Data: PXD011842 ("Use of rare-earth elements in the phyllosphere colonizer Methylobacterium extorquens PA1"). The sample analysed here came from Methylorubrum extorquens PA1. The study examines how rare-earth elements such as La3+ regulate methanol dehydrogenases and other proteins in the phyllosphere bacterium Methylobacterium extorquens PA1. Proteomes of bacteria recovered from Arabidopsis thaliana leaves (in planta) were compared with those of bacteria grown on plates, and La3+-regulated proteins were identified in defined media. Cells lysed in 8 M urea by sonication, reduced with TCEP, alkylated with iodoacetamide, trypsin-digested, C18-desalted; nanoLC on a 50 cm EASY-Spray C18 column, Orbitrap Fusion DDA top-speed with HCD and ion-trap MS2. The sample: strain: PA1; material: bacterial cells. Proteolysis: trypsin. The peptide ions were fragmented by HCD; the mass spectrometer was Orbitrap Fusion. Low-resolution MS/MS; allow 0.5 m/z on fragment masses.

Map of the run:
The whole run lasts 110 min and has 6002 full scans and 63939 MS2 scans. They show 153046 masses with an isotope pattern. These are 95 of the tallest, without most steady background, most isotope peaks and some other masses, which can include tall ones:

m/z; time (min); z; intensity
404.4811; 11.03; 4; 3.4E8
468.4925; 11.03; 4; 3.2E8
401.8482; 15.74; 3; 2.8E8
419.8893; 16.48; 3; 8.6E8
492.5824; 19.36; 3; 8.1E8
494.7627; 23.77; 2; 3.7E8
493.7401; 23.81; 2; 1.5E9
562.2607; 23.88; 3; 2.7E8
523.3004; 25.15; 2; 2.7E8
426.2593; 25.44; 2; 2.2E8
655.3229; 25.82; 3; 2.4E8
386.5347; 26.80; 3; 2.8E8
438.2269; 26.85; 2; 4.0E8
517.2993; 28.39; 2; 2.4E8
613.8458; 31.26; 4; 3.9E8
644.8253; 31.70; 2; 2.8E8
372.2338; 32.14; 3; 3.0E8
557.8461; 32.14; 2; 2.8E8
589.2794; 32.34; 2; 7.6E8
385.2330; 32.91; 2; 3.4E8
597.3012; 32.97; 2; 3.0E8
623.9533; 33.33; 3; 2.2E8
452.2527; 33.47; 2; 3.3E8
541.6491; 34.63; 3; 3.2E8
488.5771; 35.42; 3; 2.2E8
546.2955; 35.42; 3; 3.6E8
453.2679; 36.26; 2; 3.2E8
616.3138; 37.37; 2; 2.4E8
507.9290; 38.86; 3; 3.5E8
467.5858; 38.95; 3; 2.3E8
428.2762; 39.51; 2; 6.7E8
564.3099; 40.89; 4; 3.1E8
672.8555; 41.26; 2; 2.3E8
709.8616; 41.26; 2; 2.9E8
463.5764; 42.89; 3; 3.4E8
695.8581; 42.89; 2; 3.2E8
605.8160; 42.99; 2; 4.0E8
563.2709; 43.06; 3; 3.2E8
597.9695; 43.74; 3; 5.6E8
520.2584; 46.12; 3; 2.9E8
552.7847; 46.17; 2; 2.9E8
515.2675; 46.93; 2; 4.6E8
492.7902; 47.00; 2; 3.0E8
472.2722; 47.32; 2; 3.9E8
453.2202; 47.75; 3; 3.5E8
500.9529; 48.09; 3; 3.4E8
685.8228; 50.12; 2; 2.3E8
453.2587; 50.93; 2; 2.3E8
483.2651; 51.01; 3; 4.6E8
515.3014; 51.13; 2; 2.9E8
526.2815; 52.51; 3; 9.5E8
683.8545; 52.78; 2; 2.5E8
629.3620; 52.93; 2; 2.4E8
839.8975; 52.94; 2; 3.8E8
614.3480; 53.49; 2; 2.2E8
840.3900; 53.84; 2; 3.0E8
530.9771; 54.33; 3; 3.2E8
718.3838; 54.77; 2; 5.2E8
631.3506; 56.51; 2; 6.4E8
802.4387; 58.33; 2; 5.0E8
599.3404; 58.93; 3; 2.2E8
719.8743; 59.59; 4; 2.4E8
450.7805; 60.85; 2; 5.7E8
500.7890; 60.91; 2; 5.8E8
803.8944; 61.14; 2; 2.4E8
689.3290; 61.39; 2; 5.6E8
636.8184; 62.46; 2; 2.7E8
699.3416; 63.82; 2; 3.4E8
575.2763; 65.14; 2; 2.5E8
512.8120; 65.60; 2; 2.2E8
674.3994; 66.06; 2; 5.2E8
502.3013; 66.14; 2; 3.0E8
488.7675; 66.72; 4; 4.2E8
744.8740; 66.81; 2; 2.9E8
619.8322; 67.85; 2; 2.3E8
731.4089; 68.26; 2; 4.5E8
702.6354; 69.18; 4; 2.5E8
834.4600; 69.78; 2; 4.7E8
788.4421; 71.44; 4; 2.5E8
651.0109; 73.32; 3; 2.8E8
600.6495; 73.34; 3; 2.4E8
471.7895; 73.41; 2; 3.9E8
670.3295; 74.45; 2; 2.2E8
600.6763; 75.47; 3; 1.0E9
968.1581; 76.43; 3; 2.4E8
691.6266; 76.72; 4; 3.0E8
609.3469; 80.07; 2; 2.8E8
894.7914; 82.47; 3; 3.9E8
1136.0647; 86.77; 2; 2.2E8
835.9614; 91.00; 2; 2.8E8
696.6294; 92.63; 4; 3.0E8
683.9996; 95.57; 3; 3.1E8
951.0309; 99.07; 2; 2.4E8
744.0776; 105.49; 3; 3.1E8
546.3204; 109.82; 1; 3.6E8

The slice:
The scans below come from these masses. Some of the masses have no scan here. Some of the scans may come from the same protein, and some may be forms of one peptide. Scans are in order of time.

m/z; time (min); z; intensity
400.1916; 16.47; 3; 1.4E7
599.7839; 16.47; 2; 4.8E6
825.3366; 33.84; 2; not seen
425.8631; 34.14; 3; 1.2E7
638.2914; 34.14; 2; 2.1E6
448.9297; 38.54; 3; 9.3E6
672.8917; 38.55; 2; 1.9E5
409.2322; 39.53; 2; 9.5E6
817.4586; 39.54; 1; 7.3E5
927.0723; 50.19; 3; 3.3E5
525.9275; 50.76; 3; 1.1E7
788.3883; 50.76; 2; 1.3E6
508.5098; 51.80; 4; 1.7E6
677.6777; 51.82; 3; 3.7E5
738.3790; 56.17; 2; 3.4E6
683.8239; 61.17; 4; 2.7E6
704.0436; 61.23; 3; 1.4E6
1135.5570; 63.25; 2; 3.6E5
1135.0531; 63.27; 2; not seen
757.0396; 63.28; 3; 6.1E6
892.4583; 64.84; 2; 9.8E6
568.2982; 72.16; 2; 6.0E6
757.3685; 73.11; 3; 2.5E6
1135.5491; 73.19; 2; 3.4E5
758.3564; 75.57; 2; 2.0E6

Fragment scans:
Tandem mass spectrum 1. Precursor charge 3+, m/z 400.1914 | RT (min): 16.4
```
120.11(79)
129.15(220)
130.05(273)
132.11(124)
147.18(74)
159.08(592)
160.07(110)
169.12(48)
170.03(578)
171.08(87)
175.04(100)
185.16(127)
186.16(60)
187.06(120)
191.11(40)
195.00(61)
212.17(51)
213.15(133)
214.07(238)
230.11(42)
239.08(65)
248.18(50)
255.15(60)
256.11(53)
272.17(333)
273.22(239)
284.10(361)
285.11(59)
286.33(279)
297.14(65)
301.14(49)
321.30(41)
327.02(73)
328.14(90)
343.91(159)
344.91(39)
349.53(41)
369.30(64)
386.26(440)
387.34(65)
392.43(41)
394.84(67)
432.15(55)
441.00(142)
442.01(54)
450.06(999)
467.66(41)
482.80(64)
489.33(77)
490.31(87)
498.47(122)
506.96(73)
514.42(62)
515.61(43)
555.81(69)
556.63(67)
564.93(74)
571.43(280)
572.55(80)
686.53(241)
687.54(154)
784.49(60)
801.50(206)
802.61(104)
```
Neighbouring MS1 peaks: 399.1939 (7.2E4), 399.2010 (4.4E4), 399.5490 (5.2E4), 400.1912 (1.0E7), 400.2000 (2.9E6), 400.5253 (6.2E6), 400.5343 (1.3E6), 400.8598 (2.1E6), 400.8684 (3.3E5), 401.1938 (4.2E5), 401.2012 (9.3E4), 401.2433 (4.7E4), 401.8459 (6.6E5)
Candidate sequences:
* WNPDDGKNPR (confident, 99%)
Protein: Succinate dehydrogenase iron-sulfur subunit (sdhB, Q84FZ2, Methylorubrum extorquens)
Fragment matches: 159.08 -> immonium W, 175.04 -> y1, 272.17 -> y2, 284.10 -> b2-NH3, 286.33 -> y5(2+), 301.14 -> b2, 343.91 -> y6(2+), 386.26 -> y3, 387.34 -> y3 iso1, 441.00 -> y8-H2O(2+), 450.06 -> y8(2+), 506.96 -> y9(2+), 514.42 -> y4, 571.43 -> y5, 572.55 -> y5 iso1, 686.53 -> y6, 801.50 -> y7, 802.61 -> y7 iso1

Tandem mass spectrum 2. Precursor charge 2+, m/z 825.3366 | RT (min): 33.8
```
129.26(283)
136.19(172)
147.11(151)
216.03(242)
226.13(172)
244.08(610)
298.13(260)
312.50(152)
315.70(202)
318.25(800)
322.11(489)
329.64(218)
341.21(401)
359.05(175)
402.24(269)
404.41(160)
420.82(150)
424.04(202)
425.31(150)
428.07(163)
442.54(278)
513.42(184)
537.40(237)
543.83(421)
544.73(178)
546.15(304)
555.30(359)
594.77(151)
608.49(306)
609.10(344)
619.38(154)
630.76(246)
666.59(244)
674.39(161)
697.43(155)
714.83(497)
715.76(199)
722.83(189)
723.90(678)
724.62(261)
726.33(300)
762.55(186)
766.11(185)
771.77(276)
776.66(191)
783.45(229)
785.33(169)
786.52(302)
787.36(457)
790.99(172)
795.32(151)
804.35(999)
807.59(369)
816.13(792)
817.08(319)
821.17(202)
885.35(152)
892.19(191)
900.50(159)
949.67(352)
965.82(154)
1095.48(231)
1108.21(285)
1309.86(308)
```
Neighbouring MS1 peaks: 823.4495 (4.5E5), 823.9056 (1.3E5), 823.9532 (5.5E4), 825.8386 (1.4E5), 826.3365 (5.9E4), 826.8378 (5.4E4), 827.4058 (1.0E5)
Candidate sequences:
* [Carbamyl]-C[Carbamidomethyl]HTIMNC[Carbamidomethyl]ANTC[Carbamidomethyl]PK (fairly confident, 90%)
Protein: Succinate dehydrogenase iron-sulfur subunit (sdhB, Q84FZ2, Methylorubrum extorquens)
Fragment matches: 129.26 -> y1-H2O, 147.11 -> y1, 226.13 -> y2-H2O, 244.08 -> y2, 341.21 -> b2, 404.41 -> y3, 424.04 -> b3-H2O, 537.40 -> b4-H2O, 555.30 -> b4, 619.38 -> y5, 723.90 -> y12(2+), 783.45 -> b6-NH3, 816.13 -> prec-H2O(2+), 1095.48 -> y9, 1309.86 -> y11

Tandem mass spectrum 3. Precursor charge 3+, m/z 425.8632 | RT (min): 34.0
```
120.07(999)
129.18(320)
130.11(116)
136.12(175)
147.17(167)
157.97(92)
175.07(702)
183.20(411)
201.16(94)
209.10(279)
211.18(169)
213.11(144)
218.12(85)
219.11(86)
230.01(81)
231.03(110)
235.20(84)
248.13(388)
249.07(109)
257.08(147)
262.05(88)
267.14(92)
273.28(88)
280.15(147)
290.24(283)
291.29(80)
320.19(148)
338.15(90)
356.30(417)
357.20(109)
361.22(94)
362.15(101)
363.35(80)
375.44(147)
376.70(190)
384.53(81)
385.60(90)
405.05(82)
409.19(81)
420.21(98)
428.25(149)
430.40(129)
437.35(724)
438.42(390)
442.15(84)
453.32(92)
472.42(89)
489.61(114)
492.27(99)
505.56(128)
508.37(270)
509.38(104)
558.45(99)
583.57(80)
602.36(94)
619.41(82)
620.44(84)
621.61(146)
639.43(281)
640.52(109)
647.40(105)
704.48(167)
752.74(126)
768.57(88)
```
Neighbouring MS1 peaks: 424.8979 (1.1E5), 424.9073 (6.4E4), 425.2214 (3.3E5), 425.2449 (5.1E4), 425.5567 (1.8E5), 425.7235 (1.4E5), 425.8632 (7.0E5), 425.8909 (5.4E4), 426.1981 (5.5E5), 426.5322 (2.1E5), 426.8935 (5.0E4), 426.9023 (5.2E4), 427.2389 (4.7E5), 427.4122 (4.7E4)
Candidate sequences:
* FAHAPDEAFDR (confident, 99%)
Protein: Aminopeptidase (TK0001_2231, A0A2N9ANG4, Methylorubrum extorquens)
Fragment matches: 120.07 -> immonium F, 175.07 -> y1, 201.16 -> b2-H2O, 290.24 -> y2, 320.19 -> b6(2+), 356.30 -> b3, 357.20 -> b3 iso1, 437.35 -> y3, 508.37 -> y4, 509.38 -> y4 iso1, 639.43 -> b6, 640.52 -> b6 iso1

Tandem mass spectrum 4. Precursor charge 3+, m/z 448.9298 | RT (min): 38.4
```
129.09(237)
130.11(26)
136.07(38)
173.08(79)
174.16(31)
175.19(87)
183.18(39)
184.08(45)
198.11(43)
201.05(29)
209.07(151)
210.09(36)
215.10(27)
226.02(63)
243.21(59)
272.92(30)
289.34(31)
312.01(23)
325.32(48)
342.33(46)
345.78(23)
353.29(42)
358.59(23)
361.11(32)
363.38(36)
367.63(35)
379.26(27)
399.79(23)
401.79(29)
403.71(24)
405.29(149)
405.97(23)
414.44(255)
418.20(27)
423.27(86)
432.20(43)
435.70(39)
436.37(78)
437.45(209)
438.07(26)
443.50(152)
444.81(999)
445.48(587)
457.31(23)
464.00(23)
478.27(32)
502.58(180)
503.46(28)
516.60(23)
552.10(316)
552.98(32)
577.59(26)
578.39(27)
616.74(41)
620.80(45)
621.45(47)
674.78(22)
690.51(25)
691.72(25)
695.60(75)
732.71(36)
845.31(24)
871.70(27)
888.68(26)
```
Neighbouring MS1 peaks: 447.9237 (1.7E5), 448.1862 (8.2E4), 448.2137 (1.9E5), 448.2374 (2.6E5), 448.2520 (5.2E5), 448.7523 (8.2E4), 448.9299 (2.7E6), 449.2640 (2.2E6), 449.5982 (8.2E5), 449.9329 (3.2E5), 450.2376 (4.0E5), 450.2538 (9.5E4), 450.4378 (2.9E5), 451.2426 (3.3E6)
Candidate sequences:
* NKVDPTLVFRR (confident, 99%)
Protein: Succinate dehydrogenase iron-sulfur subunit (sdhB, Q84FZ2, Methylorubrum extorquens)
Fragment matches: 175.19 -> y1, 243.21 -> b2, 342.33 -> b3, 345.78 -> y5(2+), 444.81 -> y7(2+), 457.31 -> b4, 478.27 -> y3, 502.58 -> y8(2+), 552.10 -> y9(2+), 690.51 -> y5, 888.68 -> y7

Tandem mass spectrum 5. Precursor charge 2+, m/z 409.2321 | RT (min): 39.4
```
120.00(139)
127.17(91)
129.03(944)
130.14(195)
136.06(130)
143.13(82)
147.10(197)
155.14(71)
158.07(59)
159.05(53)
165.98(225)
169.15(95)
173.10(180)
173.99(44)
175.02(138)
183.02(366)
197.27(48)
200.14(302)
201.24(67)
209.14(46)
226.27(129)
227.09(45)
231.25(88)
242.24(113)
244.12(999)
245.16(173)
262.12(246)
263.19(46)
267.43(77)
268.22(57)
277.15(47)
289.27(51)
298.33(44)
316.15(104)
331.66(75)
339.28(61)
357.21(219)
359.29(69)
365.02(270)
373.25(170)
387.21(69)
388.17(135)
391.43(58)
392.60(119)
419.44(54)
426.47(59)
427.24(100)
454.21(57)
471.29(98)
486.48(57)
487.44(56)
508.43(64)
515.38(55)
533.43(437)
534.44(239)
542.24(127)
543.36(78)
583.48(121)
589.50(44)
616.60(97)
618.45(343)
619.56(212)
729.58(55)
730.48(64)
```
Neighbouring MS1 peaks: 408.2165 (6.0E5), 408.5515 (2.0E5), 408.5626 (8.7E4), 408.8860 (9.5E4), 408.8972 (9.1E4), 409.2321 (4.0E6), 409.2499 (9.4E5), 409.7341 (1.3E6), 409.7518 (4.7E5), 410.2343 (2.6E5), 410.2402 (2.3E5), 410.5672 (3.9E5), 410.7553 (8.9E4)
Candidate sequences:
* AQFNLPK (confident, 99%)
Protein: Succinate dehydrogenase iron-sulfur subunit (sdhB, Q84FZ2, Methylorubrum extorquens)
Fragment matches: 120.00 -> immonium F, 129.03 -> y1-H2O, 147.10 -> y1, 183.02 -> b2-NH3, 200.14 -> b2, 244.12 -> y2, 339.28 -> y3-H2O, 357.21 -> y3, 454.21 -> y4-NH3, 471.29 -> y4, 618.45 -> y5

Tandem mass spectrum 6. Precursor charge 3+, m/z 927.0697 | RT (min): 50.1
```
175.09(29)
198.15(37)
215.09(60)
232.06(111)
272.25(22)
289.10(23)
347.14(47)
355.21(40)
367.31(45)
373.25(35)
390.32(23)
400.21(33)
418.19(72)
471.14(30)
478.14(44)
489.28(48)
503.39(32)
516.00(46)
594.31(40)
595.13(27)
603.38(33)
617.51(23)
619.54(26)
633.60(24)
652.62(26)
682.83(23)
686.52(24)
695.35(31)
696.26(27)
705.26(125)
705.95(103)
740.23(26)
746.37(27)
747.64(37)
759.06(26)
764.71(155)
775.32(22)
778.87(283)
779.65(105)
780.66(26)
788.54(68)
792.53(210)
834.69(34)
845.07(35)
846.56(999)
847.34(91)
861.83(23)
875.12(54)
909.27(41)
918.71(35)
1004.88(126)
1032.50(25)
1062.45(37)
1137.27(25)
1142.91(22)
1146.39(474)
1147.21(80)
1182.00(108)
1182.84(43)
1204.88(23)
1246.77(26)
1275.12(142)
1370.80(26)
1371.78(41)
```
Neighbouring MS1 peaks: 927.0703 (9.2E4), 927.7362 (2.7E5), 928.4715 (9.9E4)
Candidate sequences:
* AC[Carbamidomethyl]GEAPADGSDAAEASDWTEGTVAERR (fairly confident, 90%)
Protein: Uncharacterized protein (Mchl_1792, B7KUF0, Methylorubrum extorquens)
Fragment matches: 175.09 -> y1, 232.06 -> b2, 289.10 -> b3, 400.21 -> b4-H2O, 418.19 -> b4, 471.14 -> b5-H2O, 489.28 -> b5, 764.71 -> y22(3+), 875.12 -> y16(2+), 1004.88 -> y19(2+), 1146.39 -> y22(2+), 1182.00 -> y23(2+)

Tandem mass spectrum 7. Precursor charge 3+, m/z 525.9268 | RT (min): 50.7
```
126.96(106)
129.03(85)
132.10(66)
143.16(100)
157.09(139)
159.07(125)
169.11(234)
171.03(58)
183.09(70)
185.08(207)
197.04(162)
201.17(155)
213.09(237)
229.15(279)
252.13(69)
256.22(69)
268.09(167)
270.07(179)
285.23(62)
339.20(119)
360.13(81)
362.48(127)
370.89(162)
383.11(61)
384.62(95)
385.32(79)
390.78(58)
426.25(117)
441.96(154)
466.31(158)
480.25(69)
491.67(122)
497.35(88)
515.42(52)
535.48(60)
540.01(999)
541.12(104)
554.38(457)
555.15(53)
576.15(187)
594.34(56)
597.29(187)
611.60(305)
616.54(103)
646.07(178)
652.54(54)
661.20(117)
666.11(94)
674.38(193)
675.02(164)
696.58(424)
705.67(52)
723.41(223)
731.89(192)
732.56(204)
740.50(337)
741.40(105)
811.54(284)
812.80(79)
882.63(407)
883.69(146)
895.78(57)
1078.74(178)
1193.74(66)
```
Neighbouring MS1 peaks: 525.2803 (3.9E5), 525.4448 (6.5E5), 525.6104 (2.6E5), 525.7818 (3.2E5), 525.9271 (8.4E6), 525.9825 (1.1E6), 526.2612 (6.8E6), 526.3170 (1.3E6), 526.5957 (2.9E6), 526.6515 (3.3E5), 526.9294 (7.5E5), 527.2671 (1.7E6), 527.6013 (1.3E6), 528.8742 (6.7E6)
Candidate sequences:
* IDGPDPVAAWGAHNR (confident, 99%)
Protein: Aminopeptidase (TK0001_2231, A0A2N9ANG4, Methylorubrum extorquens)
Fragment matches: 159.07 -> immonium W, 201.17 -> a2, 229.15 -> b2, 370.89 -> y6(2+), 426.25 -> y3, 441.96 -> y8(2+), 491.67 -> y9(2+), 497.35 -> y4, 540.01 -> y10(2+), 554.38 -> y5, 576.15 -> b12(2+), 597.29 -> y11(2+), 646.07 -> y12(2+), 674.38 -> y13(2+), 731.89 -> y14(2+), 740.50 -> y6, 741.40 -> y6 iso1, 811.54 -> y7, 882.63 -> y8, 883.69 -> y8 iso1, 1078.74 -> y10, 1193.74 -> y11

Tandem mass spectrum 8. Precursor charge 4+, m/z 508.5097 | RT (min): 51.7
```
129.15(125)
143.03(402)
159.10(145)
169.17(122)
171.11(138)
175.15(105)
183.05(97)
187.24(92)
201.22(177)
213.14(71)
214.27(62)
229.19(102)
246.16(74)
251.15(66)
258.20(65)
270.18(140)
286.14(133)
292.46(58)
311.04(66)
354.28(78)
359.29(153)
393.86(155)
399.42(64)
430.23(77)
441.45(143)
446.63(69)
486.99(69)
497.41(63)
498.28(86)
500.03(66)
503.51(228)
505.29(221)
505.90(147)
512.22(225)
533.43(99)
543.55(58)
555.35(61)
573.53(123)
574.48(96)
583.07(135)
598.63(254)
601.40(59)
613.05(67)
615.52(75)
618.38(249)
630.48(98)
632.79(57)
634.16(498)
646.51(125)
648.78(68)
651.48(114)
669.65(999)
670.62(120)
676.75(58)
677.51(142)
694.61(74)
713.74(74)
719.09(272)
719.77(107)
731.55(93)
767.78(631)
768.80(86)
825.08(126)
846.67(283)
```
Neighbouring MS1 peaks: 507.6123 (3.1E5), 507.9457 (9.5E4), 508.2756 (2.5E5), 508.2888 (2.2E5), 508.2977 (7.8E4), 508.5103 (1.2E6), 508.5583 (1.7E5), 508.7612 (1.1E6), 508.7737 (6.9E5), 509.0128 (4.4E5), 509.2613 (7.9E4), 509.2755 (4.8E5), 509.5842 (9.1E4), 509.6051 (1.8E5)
Against scan 7, this peptide measures about 455.25 Da heavier. Shared peaks include scan 7's b2. Shifted by that mass, divided by the ion's charge: that scan's y6(2+) to 598.63 (y10(2+) here), y8(2+) to 669.65 (y12(2+) here), y9(2+) to 719.09 (y13(2+) here), y10(2+) to 767.78 (y14(2+) here), y11(2+) to 825.08 (y15(2+) here).
Candidate sequences:
* IDGPDPVAAWGAHNRDLAR (confident, 99%)
Protein: Aminopeptidase (TK0001_2231, A0A2N9ANG4, Methylorubrum extorquens)
Fragment matches: 159.10 -> immonium W, 175.15 -> y1, 201.22 -> a2, 229.19 -> b2, 246.16 -> y2, 258.20 -> a3, 286.14 -> b3, 359.29 -> y3, 441.45 -> y7(2+), 498.28 -> b5, 505.29 -> y9(2+), 512.22 -> y14(3+) or b10(2+), 598.63 -> y10(2+), 630.48 -> y5, 634.16 -> y11(2+), 669.65 -> y12(2+), 719.09 -> y13(2+), 767.78 -> y14(2+), 825.08 -> y15(2+)

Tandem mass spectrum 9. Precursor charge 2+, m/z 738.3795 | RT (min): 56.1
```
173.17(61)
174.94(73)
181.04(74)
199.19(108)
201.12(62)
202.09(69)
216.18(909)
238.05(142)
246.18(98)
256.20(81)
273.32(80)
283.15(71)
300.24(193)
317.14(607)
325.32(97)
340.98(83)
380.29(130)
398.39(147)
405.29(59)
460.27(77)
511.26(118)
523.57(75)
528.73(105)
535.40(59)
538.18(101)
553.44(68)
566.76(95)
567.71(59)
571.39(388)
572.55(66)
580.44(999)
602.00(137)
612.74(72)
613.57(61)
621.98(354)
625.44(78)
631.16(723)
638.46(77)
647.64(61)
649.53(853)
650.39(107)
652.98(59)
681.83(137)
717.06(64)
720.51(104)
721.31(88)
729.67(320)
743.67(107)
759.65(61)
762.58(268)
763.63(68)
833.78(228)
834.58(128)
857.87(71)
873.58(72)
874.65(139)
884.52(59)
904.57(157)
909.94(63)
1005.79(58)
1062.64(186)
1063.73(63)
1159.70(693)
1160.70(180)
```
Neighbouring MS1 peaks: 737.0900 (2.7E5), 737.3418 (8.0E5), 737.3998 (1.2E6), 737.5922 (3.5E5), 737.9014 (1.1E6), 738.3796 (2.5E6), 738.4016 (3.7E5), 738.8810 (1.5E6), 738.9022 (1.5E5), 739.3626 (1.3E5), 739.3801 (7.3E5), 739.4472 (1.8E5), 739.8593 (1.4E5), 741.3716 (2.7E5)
Candidate sequences:
* SQTPGTAALPFTER (confident, 99%)
Protein: Aminopeptidase (TK0001_2231, A0A2N9ANG4, Methylorubrum extorquens)
Fragment matches: 199.19 -> b2-NH3, 216.18 -> b2, 300.24 -> b3-NH3, 317.14 -> b3, 405.29 -> y3, 535.40 -> y4-NH3, 571.39 -> y11-H2O(2+), 580.44 -> y11(2+), 621.98 -> y12-H2O(2+), 625.44 -> b7-H2O, 631.16 -> y12(2+), 649.53 -> y5, 650.39 -> y5 iso1, 729.67 -> prec-H2O(2+), 762.58 -> y6, 763.63 -> y6 iso1, 833.78 -> y7, 834.58 -> y7 iso1, 904.57 -> y8, 1005.79 -> y9, 1062.64 -> y10, 1063.73 -> y10 iso1, 1159.70 -> y11, 1160.70 -> y11 iso1

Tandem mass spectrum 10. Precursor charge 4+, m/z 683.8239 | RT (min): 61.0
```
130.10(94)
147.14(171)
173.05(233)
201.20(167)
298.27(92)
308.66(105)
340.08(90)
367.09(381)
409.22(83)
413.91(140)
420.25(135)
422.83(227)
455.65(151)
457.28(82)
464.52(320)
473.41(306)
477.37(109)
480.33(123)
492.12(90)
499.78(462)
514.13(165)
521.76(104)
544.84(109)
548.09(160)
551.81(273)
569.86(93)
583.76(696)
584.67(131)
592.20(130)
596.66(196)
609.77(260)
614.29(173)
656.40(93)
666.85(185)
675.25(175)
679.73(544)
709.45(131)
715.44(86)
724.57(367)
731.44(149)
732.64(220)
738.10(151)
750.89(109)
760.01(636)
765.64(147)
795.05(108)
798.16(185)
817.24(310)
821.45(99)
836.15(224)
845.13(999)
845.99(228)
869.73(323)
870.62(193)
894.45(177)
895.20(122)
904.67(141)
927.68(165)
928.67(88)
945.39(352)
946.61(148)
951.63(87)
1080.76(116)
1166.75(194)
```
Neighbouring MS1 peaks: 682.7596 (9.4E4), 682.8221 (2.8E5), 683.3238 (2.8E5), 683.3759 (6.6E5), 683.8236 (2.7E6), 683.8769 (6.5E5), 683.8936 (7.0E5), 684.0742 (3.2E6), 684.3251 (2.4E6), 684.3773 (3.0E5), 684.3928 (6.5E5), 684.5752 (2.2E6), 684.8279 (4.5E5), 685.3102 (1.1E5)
Candidate sequences:
* FRGPGTDLTVGLADDHEWC[Carbamidomethyl]GGATTAK (confident, 99%)
Protein: Aminopeptidase (TK0001_2231, A0A2N9ANG4, Methylorubrum extorquens)
Fragment matches: 130.10 -> y1-NH3, 147.14 -> y1, 201.20 -> y2-NH3, 308.66 -> b6(2+), 420.25 -> y4, 422.83 -> b8(2+), 473.41 -> b9(2+), 544.84 -> y15(3+), 666.85 -> y12(2+), 724.57 -> y13(2+), 731.44 -> b7, 760.01 -> y14(2+), 845.13 -> y16(2+), 894.45 -> y17(2+), 945.39 -> b9 or y18(2+), 951.63 -> y9

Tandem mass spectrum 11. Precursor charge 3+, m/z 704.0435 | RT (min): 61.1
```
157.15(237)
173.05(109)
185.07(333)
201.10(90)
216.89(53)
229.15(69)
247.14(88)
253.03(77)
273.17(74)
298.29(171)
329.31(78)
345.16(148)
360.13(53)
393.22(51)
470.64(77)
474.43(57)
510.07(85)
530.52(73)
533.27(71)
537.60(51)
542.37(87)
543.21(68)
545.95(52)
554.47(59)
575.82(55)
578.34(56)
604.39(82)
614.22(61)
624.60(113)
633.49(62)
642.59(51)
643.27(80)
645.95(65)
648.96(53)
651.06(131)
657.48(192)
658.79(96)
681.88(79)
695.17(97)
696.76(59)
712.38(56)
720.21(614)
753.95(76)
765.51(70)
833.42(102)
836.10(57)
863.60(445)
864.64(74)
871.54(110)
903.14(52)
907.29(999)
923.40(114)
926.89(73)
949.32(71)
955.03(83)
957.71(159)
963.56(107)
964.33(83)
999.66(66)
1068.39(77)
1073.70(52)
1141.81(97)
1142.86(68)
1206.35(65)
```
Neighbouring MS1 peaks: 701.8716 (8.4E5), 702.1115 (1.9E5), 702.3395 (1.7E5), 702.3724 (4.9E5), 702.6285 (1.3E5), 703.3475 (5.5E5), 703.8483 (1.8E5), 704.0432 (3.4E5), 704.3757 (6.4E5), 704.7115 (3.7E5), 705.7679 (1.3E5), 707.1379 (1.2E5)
Candidate sequences:
* LAISGDDPSLLAGQDPSKVAR (fairly confident, 90%)
Protein: Aminopeptidase (TK0001_2231, A0A2N9ANG4, Methylorubrum extorquens)
Fragment matches: 157.15 -> a2 or y1-H2O, 173.05 -> y3(2+), 185.07 -> b2, 298.29 -> b3, 329.31 -> y6(2+), 345.16 -> y3, 657.48 -> y6, 720.21 -> y14(2+), 863.60 -> y17(2+), 907.29 -> y18(2+), 957.71 -> y9, 963.56 -> y19(2+), 1141.81 -> y11, 1142.86 -> y11 iso1

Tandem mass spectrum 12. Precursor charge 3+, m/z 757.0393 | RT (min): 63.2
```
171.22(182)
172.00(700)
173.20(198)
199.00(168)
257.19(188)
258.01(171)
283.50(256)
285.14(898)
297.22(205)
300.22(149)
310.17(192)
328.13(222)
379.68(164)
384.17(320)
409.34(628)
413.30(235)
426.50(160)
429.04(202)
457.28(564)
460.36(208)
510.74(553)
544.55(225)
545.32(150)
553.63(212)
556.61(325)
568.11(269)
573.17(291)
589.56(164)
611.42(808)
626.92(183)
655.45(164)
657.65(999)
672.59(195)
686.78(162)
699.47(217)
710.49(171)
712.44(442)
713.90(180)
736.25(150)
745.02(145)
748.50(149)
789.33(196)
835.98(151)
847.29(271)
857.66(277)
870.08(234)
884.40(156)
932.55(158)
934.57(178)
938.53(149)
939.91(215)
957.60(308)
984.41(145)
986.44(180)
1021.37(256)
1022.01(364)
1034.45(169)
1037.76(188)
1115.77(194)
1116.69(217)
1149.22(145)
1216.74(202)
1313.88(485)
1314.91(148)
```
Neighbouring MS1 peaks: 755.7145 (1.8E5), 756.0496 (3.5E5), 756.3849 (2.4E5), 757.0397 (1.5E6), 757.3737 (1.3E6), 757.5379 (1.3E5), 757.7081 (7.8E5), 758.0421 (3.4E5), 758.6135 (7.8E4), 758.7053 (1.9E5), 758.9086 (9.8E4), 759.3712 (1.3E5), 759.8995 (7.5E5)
Candidate sequences:
* NGIVC[Carbamidomethyl]NANIPTEEVFTTPHR (confident, 99%)
Protein: Aminopeptidase (TK0001_2231, A0A2N9ANG4, Methylorubrum extorquens)
Fragment matches: 172.00 -> b2, 257.19 -> a3, 285.14 -> b3, 384.17 -> b4, 409.34 -> y3, 544.55 -> b5, 611.42 -> y5, 657.65 -> y11(2+), 712.44 -> b7-NH3, 713.90 -> y12(2+), 857.66 -> y7, 938.53 -> b9-H2O, 986.44 -> y8, 1115.77 -> y9, 1216.74 -> y10, 1313.88 -> y11, 1314.91 -> y11 iso1

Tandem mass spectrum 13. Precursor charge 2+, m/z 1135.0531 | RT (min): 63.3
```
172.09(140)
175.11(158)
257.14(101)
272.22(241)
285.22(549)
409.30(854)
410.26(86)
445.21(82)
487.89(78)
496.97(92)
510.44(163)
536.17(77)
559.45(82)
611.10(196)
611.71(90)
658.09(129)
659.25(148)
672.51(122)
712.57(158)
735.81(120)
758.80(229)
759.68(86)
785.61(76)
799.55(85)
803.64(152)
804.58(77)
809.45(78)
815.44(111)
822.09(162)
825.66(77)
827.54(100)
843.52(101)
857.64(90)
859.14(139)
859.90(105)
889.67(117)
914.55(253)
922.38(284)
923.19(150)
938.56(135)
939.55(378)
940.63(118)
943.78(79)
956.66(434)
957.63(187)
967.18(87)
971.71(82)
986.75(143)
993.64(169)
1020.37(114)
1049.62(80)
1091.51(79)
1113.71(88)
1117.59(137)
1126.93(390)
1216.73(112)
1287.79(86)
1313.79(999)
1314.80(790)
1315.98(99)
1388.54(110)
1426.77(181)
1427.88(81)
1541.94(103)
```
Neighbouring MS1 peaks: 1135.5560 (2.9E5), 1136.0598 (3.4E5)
Same neutral mass as scan 12, in a different charge state and at about the same time. Recurring here: that scan's b2, b3, y3, y7, y8, y10 and y11.
Candidate sequences:
* NGIVC[Carbamidomethyl]NANIPTEEVFTTPHR (confident, 99%)
Protein: Aminopeptidase (TK0001_2231, A0A2N9ANG4, Methylorubrum extorquens)
Fragment matches: 172.09 -> b2, 175.11 -> y1, 257.14 -> a3, 285.22 -> b3, 409.30 -> y3, 410.26 -> y3 iso1, 510.44 -> y4, 712.57 -> b7-NH3, 815.44 -> a8, 825.66 -> b8-H2O, 843.52 -> b8, 857.64 -> y7, 938.56 -> b9-H2O, 939.55 -> b9-NH3, 940.63 -> b9-NH3 iso1, 943.78 -> y16(2+), 956.66 -> b9, 957.63 -> b9 iso1, 986.75 -> y8, 1049.62 -> y18(2+), 1126.93 -> prec-NH3(2+), 1216.73 -> y10, 1313.79 -> y11, 1314.80 -> y11 iso1, 1426.77 -> y12, 1427.88 -> y12 iso1

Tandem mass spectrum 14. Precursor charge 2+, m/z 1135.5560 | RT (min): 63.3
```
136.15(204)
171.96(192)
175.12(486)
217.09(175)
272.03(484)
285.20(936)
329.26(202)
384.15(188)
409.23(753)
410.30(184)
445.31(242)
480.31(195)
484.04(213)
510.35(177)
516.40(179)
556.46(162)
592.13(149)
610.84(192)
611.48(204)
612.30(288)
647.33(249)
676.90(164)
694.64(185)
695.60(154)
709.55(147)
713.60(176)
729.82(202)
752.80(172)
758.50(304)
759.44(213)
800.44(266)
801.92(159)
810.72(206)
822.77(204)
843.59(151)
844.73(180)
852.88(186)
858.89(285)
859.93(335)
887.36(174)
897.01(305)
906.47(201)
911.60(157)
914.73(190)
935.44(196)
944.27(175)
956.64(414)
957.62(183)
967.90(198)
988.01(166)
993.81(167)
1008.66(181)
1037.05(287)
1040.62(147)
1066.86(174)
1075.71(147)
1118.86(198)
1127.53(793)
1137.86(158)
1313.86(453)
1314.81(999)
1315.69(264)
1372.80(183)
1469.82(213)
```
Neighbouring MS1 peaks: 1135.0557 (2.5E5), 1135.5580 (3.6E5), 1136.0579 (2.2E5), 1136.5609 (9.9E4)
Candidate sequences:
* NGIVC[Carbamidomethyl]NANIPTEEVFTTPHR via the M+1 peak (fairly confident, 95%)
Protein: Aminopeptidase (TK0001_2231, A0A2N9ANG4, Methylorubrum extorquens)
Fragment matches: 171.96 -> b2, 175.12 -> y1, 285.20 -> b3, 384.15 -> b4, 409.23 -> y3, 410.30 -> y3 iso1, 510.35 -> y4, 516.40 -> a5, 611.48 -> y5, 758.50 -> y6, 843.59 -> b8, 956.64 -> b9, 957.62 -> b9 iso1, 1313.86 -> y11

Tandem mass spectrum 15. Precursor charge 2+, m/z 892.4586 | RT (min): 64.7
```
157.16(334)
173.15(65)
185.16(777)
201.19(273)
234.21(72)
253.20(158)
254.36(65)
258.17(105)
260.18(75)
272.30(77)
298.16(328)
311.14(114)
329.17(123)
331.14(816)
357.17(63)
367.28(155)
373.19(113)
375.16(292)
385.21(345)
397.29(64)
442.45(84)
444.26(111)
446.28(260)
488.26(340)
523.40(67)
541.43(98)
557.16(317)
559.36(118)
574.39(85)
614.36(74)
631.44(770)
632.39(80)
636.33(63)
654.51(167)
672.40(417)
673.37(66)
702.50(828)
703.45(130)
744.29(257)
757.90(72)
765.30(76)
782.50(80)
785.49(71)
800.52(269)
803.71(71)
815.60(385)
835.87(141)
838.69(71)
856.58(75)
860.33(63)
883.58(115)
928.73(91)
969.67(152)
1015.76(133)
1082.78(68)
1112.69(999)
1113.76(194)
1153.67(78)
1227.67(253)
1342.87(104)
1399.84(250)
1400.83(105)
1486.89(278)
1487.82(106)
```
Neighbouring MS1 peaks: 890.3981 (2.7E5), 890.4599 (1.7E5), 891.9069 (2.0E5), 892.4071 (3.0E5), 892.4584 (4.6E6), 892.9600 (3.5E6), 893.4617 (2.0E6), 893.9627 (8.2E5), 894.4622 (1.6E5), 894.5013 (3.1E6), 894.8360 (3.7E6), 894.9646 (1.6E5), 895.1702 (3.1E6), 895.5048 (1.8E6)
Relative to scan 11, this peptide measures about 326.21 Da lighter. The peaks in common include that scan's b2 and b3. Moved by the same mass, divided by the ion's charge: scan 11's y6 to 331.14 (y3 here), y9 to 631.44 (y6 here), y11 to 815.60 (y8 here), y18(2+) to 744.29 (y15(2+) here), y19(2+) to 800.52 (y16(2+) here).
Candidate sequences:
* LAISGDDPSLLAGQDPSK (confident, 99%)
Protein: Aminopeptidase (TK0001_2231, A0A2N9ANG4, Methylorubrum extorquens)
Fragment matches: 157.16 -> a2, 185.16 -> b2, 234.21 -> y2, 298.16 -> b3, 331.14 -> y3, 357.17 -> a4, 367.28 -> b4-H2O, 385.21 -> b4, 442.45 -> b5, 446.28 -> y4, 557.16 -> y11(2+) or b6, 574.39 -> y5, 631.44 -> y6, 632.39 -> y6 iso1, 654.51 -> b7-H2O, 672.40 -> b7, 673.37 -> b7 iso1, 702.50 -> y7, 703.45 -> y7 iso1, 744.29 -> y15(2+), 800.52 -> y16(2+), 815.60 -> y8, 835.87 -> y17(2+), 838.69 -> b9-H2O, 856.58 -> b9, 883.58 -> prec-H2O(2+), 928.73 -> y9, 969.67 -> b10, 1015.76 -> y10, 1082.78 -> b11, 1112.69 -> y11, 1113.76 -> y11 iso1, 1153.67 -> b12, 1227.67 -> y12, 1342.87 -> y13, 1399.84 -> y14, 1400.83 -> y14 iso1, 1486.89 -> y15, 1487.82 -> y15 iso1

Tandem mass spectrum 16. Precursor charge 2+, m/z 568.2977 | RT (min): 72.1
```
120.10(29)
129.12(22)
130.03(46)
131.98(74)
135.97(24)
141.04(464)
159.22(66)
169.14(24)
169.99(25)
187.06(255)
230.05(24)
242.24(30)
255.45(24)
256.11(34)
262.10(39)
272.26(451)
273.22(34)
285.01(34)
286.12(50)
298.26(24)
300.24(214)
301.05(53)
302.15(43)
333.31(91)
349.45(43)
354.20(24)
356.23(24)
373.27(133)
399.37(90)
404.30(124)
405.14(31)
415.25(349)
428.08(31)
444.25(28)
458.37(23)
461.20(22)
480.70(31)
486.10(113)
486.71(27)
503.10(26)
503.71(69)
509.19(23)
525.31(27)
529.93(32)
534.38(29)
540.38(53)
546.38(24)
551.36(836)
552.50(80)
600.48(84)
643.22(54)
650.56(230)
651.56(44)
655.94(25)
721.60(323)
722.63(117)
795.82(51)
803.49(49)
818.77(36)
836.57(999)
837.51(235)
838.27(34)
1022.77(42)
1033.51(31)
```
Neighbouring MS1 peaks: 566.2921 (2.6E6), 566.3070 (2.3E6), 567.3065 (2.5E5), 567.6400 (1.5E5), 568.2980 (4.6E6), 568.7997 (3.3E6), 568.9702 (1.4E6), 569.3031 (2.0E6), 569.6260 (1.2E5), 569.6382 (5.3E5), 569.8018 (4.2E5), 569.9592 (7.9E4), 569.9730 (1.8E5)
Candidate sequences:
* LWDAVFAASR (confident, 99%)
Protein: Aminopeptidase (TK0001_2231, A0A2N9ANG4, Methylorubrum extorquens)
Fragment matches: 120.10 -> immonium F, 159.22 -> immonium W, 262.10 -> y2, 272.26 -> a2, 300.24 -> b2, 333.31 -> y3, 404.30 -> y4, 405.14 -> y4 iso1, 415.25 -> b3, 458.37 -> a4, 486.10 -> b4, 534.38 -> y5-NH3, 551.36 -> y5, 552.50 -> y5 iso1, 650.56 -> y6, 651.56 -> y6 iso1, 721.60 -> y7, 722.63 -> y7 iso1, 803.49 -> b7, 836.57 -> y8, 837.51 -> y8 iso1

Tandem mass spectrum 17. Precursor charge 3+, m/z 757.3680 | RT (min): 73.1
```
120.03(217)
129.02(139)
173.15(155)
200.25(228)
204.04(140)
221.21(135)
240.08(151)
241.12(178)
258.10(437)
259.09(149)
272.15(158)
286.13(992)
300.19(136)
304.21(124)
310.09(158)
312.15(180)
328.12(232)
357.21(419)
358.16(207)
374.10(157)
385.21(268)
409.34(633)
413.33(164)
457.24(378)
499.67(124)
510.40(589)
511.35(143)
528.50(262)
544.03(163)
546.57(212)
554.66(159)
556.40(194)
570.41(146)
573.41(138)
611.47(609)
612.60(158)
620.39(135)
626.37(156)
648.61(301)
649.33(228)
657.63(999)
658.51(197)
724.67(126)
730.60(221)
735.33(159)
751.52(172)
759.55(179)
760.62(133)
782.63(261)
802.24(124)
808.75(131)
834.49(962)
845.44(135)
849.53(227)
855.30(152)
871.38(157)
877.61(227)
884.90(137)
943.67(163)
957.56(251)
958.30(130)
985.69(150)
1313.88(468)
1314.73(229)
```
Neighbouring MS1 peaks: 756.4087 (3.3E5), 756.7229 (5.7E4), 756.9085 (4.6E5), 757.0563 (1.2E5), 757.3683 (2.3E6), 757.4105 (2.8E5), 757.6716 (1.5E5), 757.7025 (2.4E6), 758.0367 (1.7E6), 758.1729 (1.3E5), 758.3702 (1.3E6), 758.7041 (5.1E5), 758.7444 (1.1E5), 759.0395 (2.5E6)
Compared with scan 12, the neutral mass is about 0.99 Da heavier. Recurring here: scan 12's y3, y5, y11 and y11(2+).
Candidate sequences:
* N[Deamidated]GIVC[Carbamidomethyl]NANIPTEEVFTTPHR (fairly confident, 90%)
Protein: Aminopeptidase (TK0001_2231, A0A2N9ANG4, Methylorubrum extorquens)
Fragment matches: 120.03 -> immonium F, 173.15 -> b2, 258.10 -> a3, 286.13 -> b3, 312.15 -> y2, 385.21 -> b4, 409.34 -> y3, 510.40 -> y4, 511.35 -> y4 iso1, 611.47 -> y5, 612.60 -> y5 iso1, 648.61 -> y11-H2O(2+), 657.63 -> y11(2+), 730.60 -> b7, 751.52 -> prec-H2O(3+), 943.67 -> y16(2+), 957.56 -> b9, 1313.88 -> y11, 1314.73 -> y11 iso1

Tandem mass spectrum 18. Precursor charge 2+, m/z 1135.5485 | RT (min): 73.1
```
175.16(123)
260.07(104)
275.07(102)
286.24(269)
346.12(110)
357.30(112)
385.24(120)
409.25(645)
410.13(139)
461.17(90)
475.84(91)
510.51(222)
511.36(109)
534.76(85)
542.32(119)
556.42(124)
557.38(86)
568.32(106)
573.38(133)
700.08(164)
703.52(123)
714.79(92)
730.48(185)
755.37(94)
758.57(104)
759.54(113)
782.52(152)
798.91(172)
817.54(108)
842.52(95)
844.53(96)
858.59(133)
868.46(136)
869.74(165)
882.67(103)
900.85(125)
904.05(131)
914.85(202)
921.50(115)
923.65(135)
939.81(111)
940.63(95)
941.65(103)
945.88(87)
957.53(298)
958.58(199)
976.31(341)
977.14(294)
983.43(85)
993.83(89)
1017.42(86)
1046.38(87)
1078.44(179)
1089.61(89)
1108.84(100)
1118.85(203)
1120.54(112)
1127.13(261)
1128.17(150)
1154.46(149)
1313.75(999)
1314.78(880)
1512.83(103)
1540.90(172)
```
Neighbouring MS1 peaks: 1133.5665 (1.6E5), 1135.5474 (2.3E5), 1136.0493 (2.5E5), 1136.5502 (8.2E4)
Same neutral mass as scan 17, at another charge and at about the same time. The peaks in common include that scan's b3, b4, b7, b9, y3, y4 and y11.
Candidate sequences:
* N[Deamidated]GIVC[Carbamidomethyl]NANIPTEEVFTTPHR (fairly confident, 95%)
Protein: Aminopeptidase (TK0001_2231, A0A2N9ANG4, Methylorubrum extorquens)
Fragment matches: 175.16 -> y1, 286.24 -> b3, 357.30 -> a4, 385.24 -> b4, 409.25 -> y3, 410.13 -> y3 iso1, 510.51 -> y4, 730.48 -> b7, 758.57 -> y6, 844.53 -> b8, 957.53 -> b9, 958.58 -> b9 iso1, 1313.75 -> y11, 1314.78 -> y11 iso1, 1512.83 -> b14, 1540.90 -> y13

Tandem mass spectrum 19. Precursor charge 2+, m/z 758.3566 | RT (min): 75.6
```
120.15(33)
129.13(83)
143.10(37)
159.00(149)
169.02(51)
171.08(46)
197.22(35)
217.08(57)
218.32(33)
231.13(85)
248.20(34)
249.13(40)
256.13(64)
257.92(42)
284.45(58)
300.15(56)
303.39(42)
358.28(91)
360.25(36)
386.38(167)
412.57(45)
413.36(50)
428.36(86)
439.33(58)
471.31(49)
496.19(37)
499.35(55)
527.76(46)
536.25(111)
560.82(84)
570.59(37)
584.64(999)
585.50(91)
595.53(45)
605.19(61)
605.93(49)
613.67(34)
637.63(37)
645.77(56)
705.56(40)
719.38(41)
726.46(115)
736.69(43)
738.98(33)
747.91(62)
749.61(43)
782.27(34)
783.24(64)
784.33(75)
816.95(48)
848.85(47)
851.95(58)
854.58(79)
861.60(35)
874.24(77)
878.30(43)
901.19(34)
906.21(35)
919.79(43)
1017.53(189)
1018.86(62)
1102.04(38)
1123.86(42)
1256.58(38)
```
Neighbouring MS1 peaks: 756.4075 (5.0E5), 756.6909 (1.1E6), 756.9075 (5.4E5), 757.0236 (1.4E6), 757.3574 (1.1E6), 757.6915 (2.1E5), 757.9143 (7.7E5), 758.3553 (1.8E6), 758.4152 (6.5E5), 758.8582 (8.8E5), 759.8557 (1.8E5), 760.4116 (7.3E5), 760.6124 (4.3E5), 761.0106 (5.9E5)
Candidate sequences:
* AAGWLYAGMADAYR (confident, 99%)
Protein: Aminopeptidase (TK0001_2231, A0A2N9ANG4, Methylorubrum extorquens)
Fragment matches: 143.10 -> b2, 159.00 -> immonium W, 358.28 -> a4, 386.38 -> b4, 471.31 -> a5, 499.35 -> b5, 595.53 -> y5, 726.46 -> y6, 854.58 -> y8, 1017.53 -> y9

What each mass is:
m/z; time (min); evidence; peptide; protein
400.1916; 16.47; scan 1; WNPDDGKNPR; sdhB
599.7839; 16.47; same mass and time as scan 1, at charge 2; WNPDDGKNPR; sdhB
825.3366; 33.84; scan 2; [Carbamyl]-C[Carbamidomethyl]HTIMNC[Carbamidomethyl]ANTC[Carbamidomethyl]PK; sdhB
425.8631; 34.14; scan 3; FAHAPDEAFDR; Aminopeptidase (A0A2N9ANG4)
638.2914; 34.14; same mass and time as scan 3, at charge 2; FAHAPDEAFDR; Aminopeptidase (A0A2N9ANG4)
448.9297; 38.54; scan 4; NKVDPTLVFRR; sdhB
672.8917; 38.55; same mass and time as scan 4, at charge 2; NKVDPTLVFRR; sdhB
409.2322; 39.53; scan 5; AQFNLPK; sdhB
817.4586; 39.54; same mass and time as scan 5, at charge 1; AQFNLPK; sdhB
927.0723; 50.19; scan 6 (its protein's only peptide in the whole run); AC[Carbamidomethyl]GEAPADGSDAAEASDWTEGTVAERR; Uncharacterized protein (B7KUF0) (rests on one peptide)
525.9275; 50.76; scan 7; IDGPDPVAAWGAHNR; Aminopeptidase (A0A2N9ANG4)
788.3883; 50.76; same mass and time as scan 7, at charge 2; IDGPDPVAAWGAHNR; Aminopeptidase (A0A2N9ANG4)
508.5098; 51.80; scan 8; IDGPDPVAAWGAHNRDLAR; Aminopeptidase (A0A2N9ANG4)
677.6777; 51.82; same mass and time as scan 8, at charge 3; IDGPDPVAAWGAHNRDLAR; Aminopeptidase (A0A2N9ANG4)
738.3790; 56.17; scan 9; SQTPGTAALPFTER; Aminopeptidase (A0A2N9ANG4)
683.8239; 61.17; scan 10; FRGPGTDLTVGLADDHEWC[Carbamidomethyl]GGATTAK; Aminopeptidase (A0A2N9ANG4)
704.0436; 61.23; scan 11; LAISGDDPSLLAGQDPSKVAR; Aminopeptidase (A0A2N9ANG4)
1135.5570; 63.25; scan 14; NGIVC[Carbamidomethyl]NANIPTEEVFTTPHR via the M+1 peak; Aminopeptidase (A0A2N9ANG4)
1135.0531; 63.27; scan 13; NGIVC[Carbamidomethyl]NANIPTEEVFTTPHR; Aminopeptidase (A0A2N9ANG4)
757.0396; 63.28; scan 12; NGIVC[Carbamidomethyl]NANIPTEEVFTTPHR; Aminopeptidase (A0A2N9ANG4)
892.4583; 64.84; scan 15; LAISGDDPSLLAGQDPSK; Aminopeptidase (A0A2N9ANG4)
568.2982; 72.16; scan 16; LWDAVFAASR; Aminopeptidase (A0A2N9ANG4)
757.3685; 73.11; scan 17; N[Deamidated]GIVC[Carbamidomethyl]NANIPTEEVFTTPHR; Aminopeptidase (A0A2N9ANG4)
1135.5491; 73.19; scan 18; N[Deamidated]GIVC[Carbamidomethyl]NANIPTEEVFTTPHR; Aminopeptidase (A0A2N9ANG4)
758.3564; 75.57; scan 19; AAGWLYAGMADAYR; Aminopeptidase (A0A2N9ANG4)

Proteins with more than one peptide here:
- Scans 1, 2, 4 and 5: 4 peptides of Succinate dehydrogenase iron-sulfur subunit (sdhB, Q84FZ2, Methylorubrum extorquens). These scans cover residues 2-8, 35-44, 68-78 and 242-254 of its 274 residues.
- Scans 3, 7, 8, 9, 10, 11, 12, 13, 14, 15, 16, 17, 18 and 19: 10 peptides of Aminopeptidase (TK0001_2231, A0A2N9ANG4, Methylorubrum extorquens). These scans cover residues 2-15, 77-101, 107-127, 177-205 and 220-265 of its 419 residues.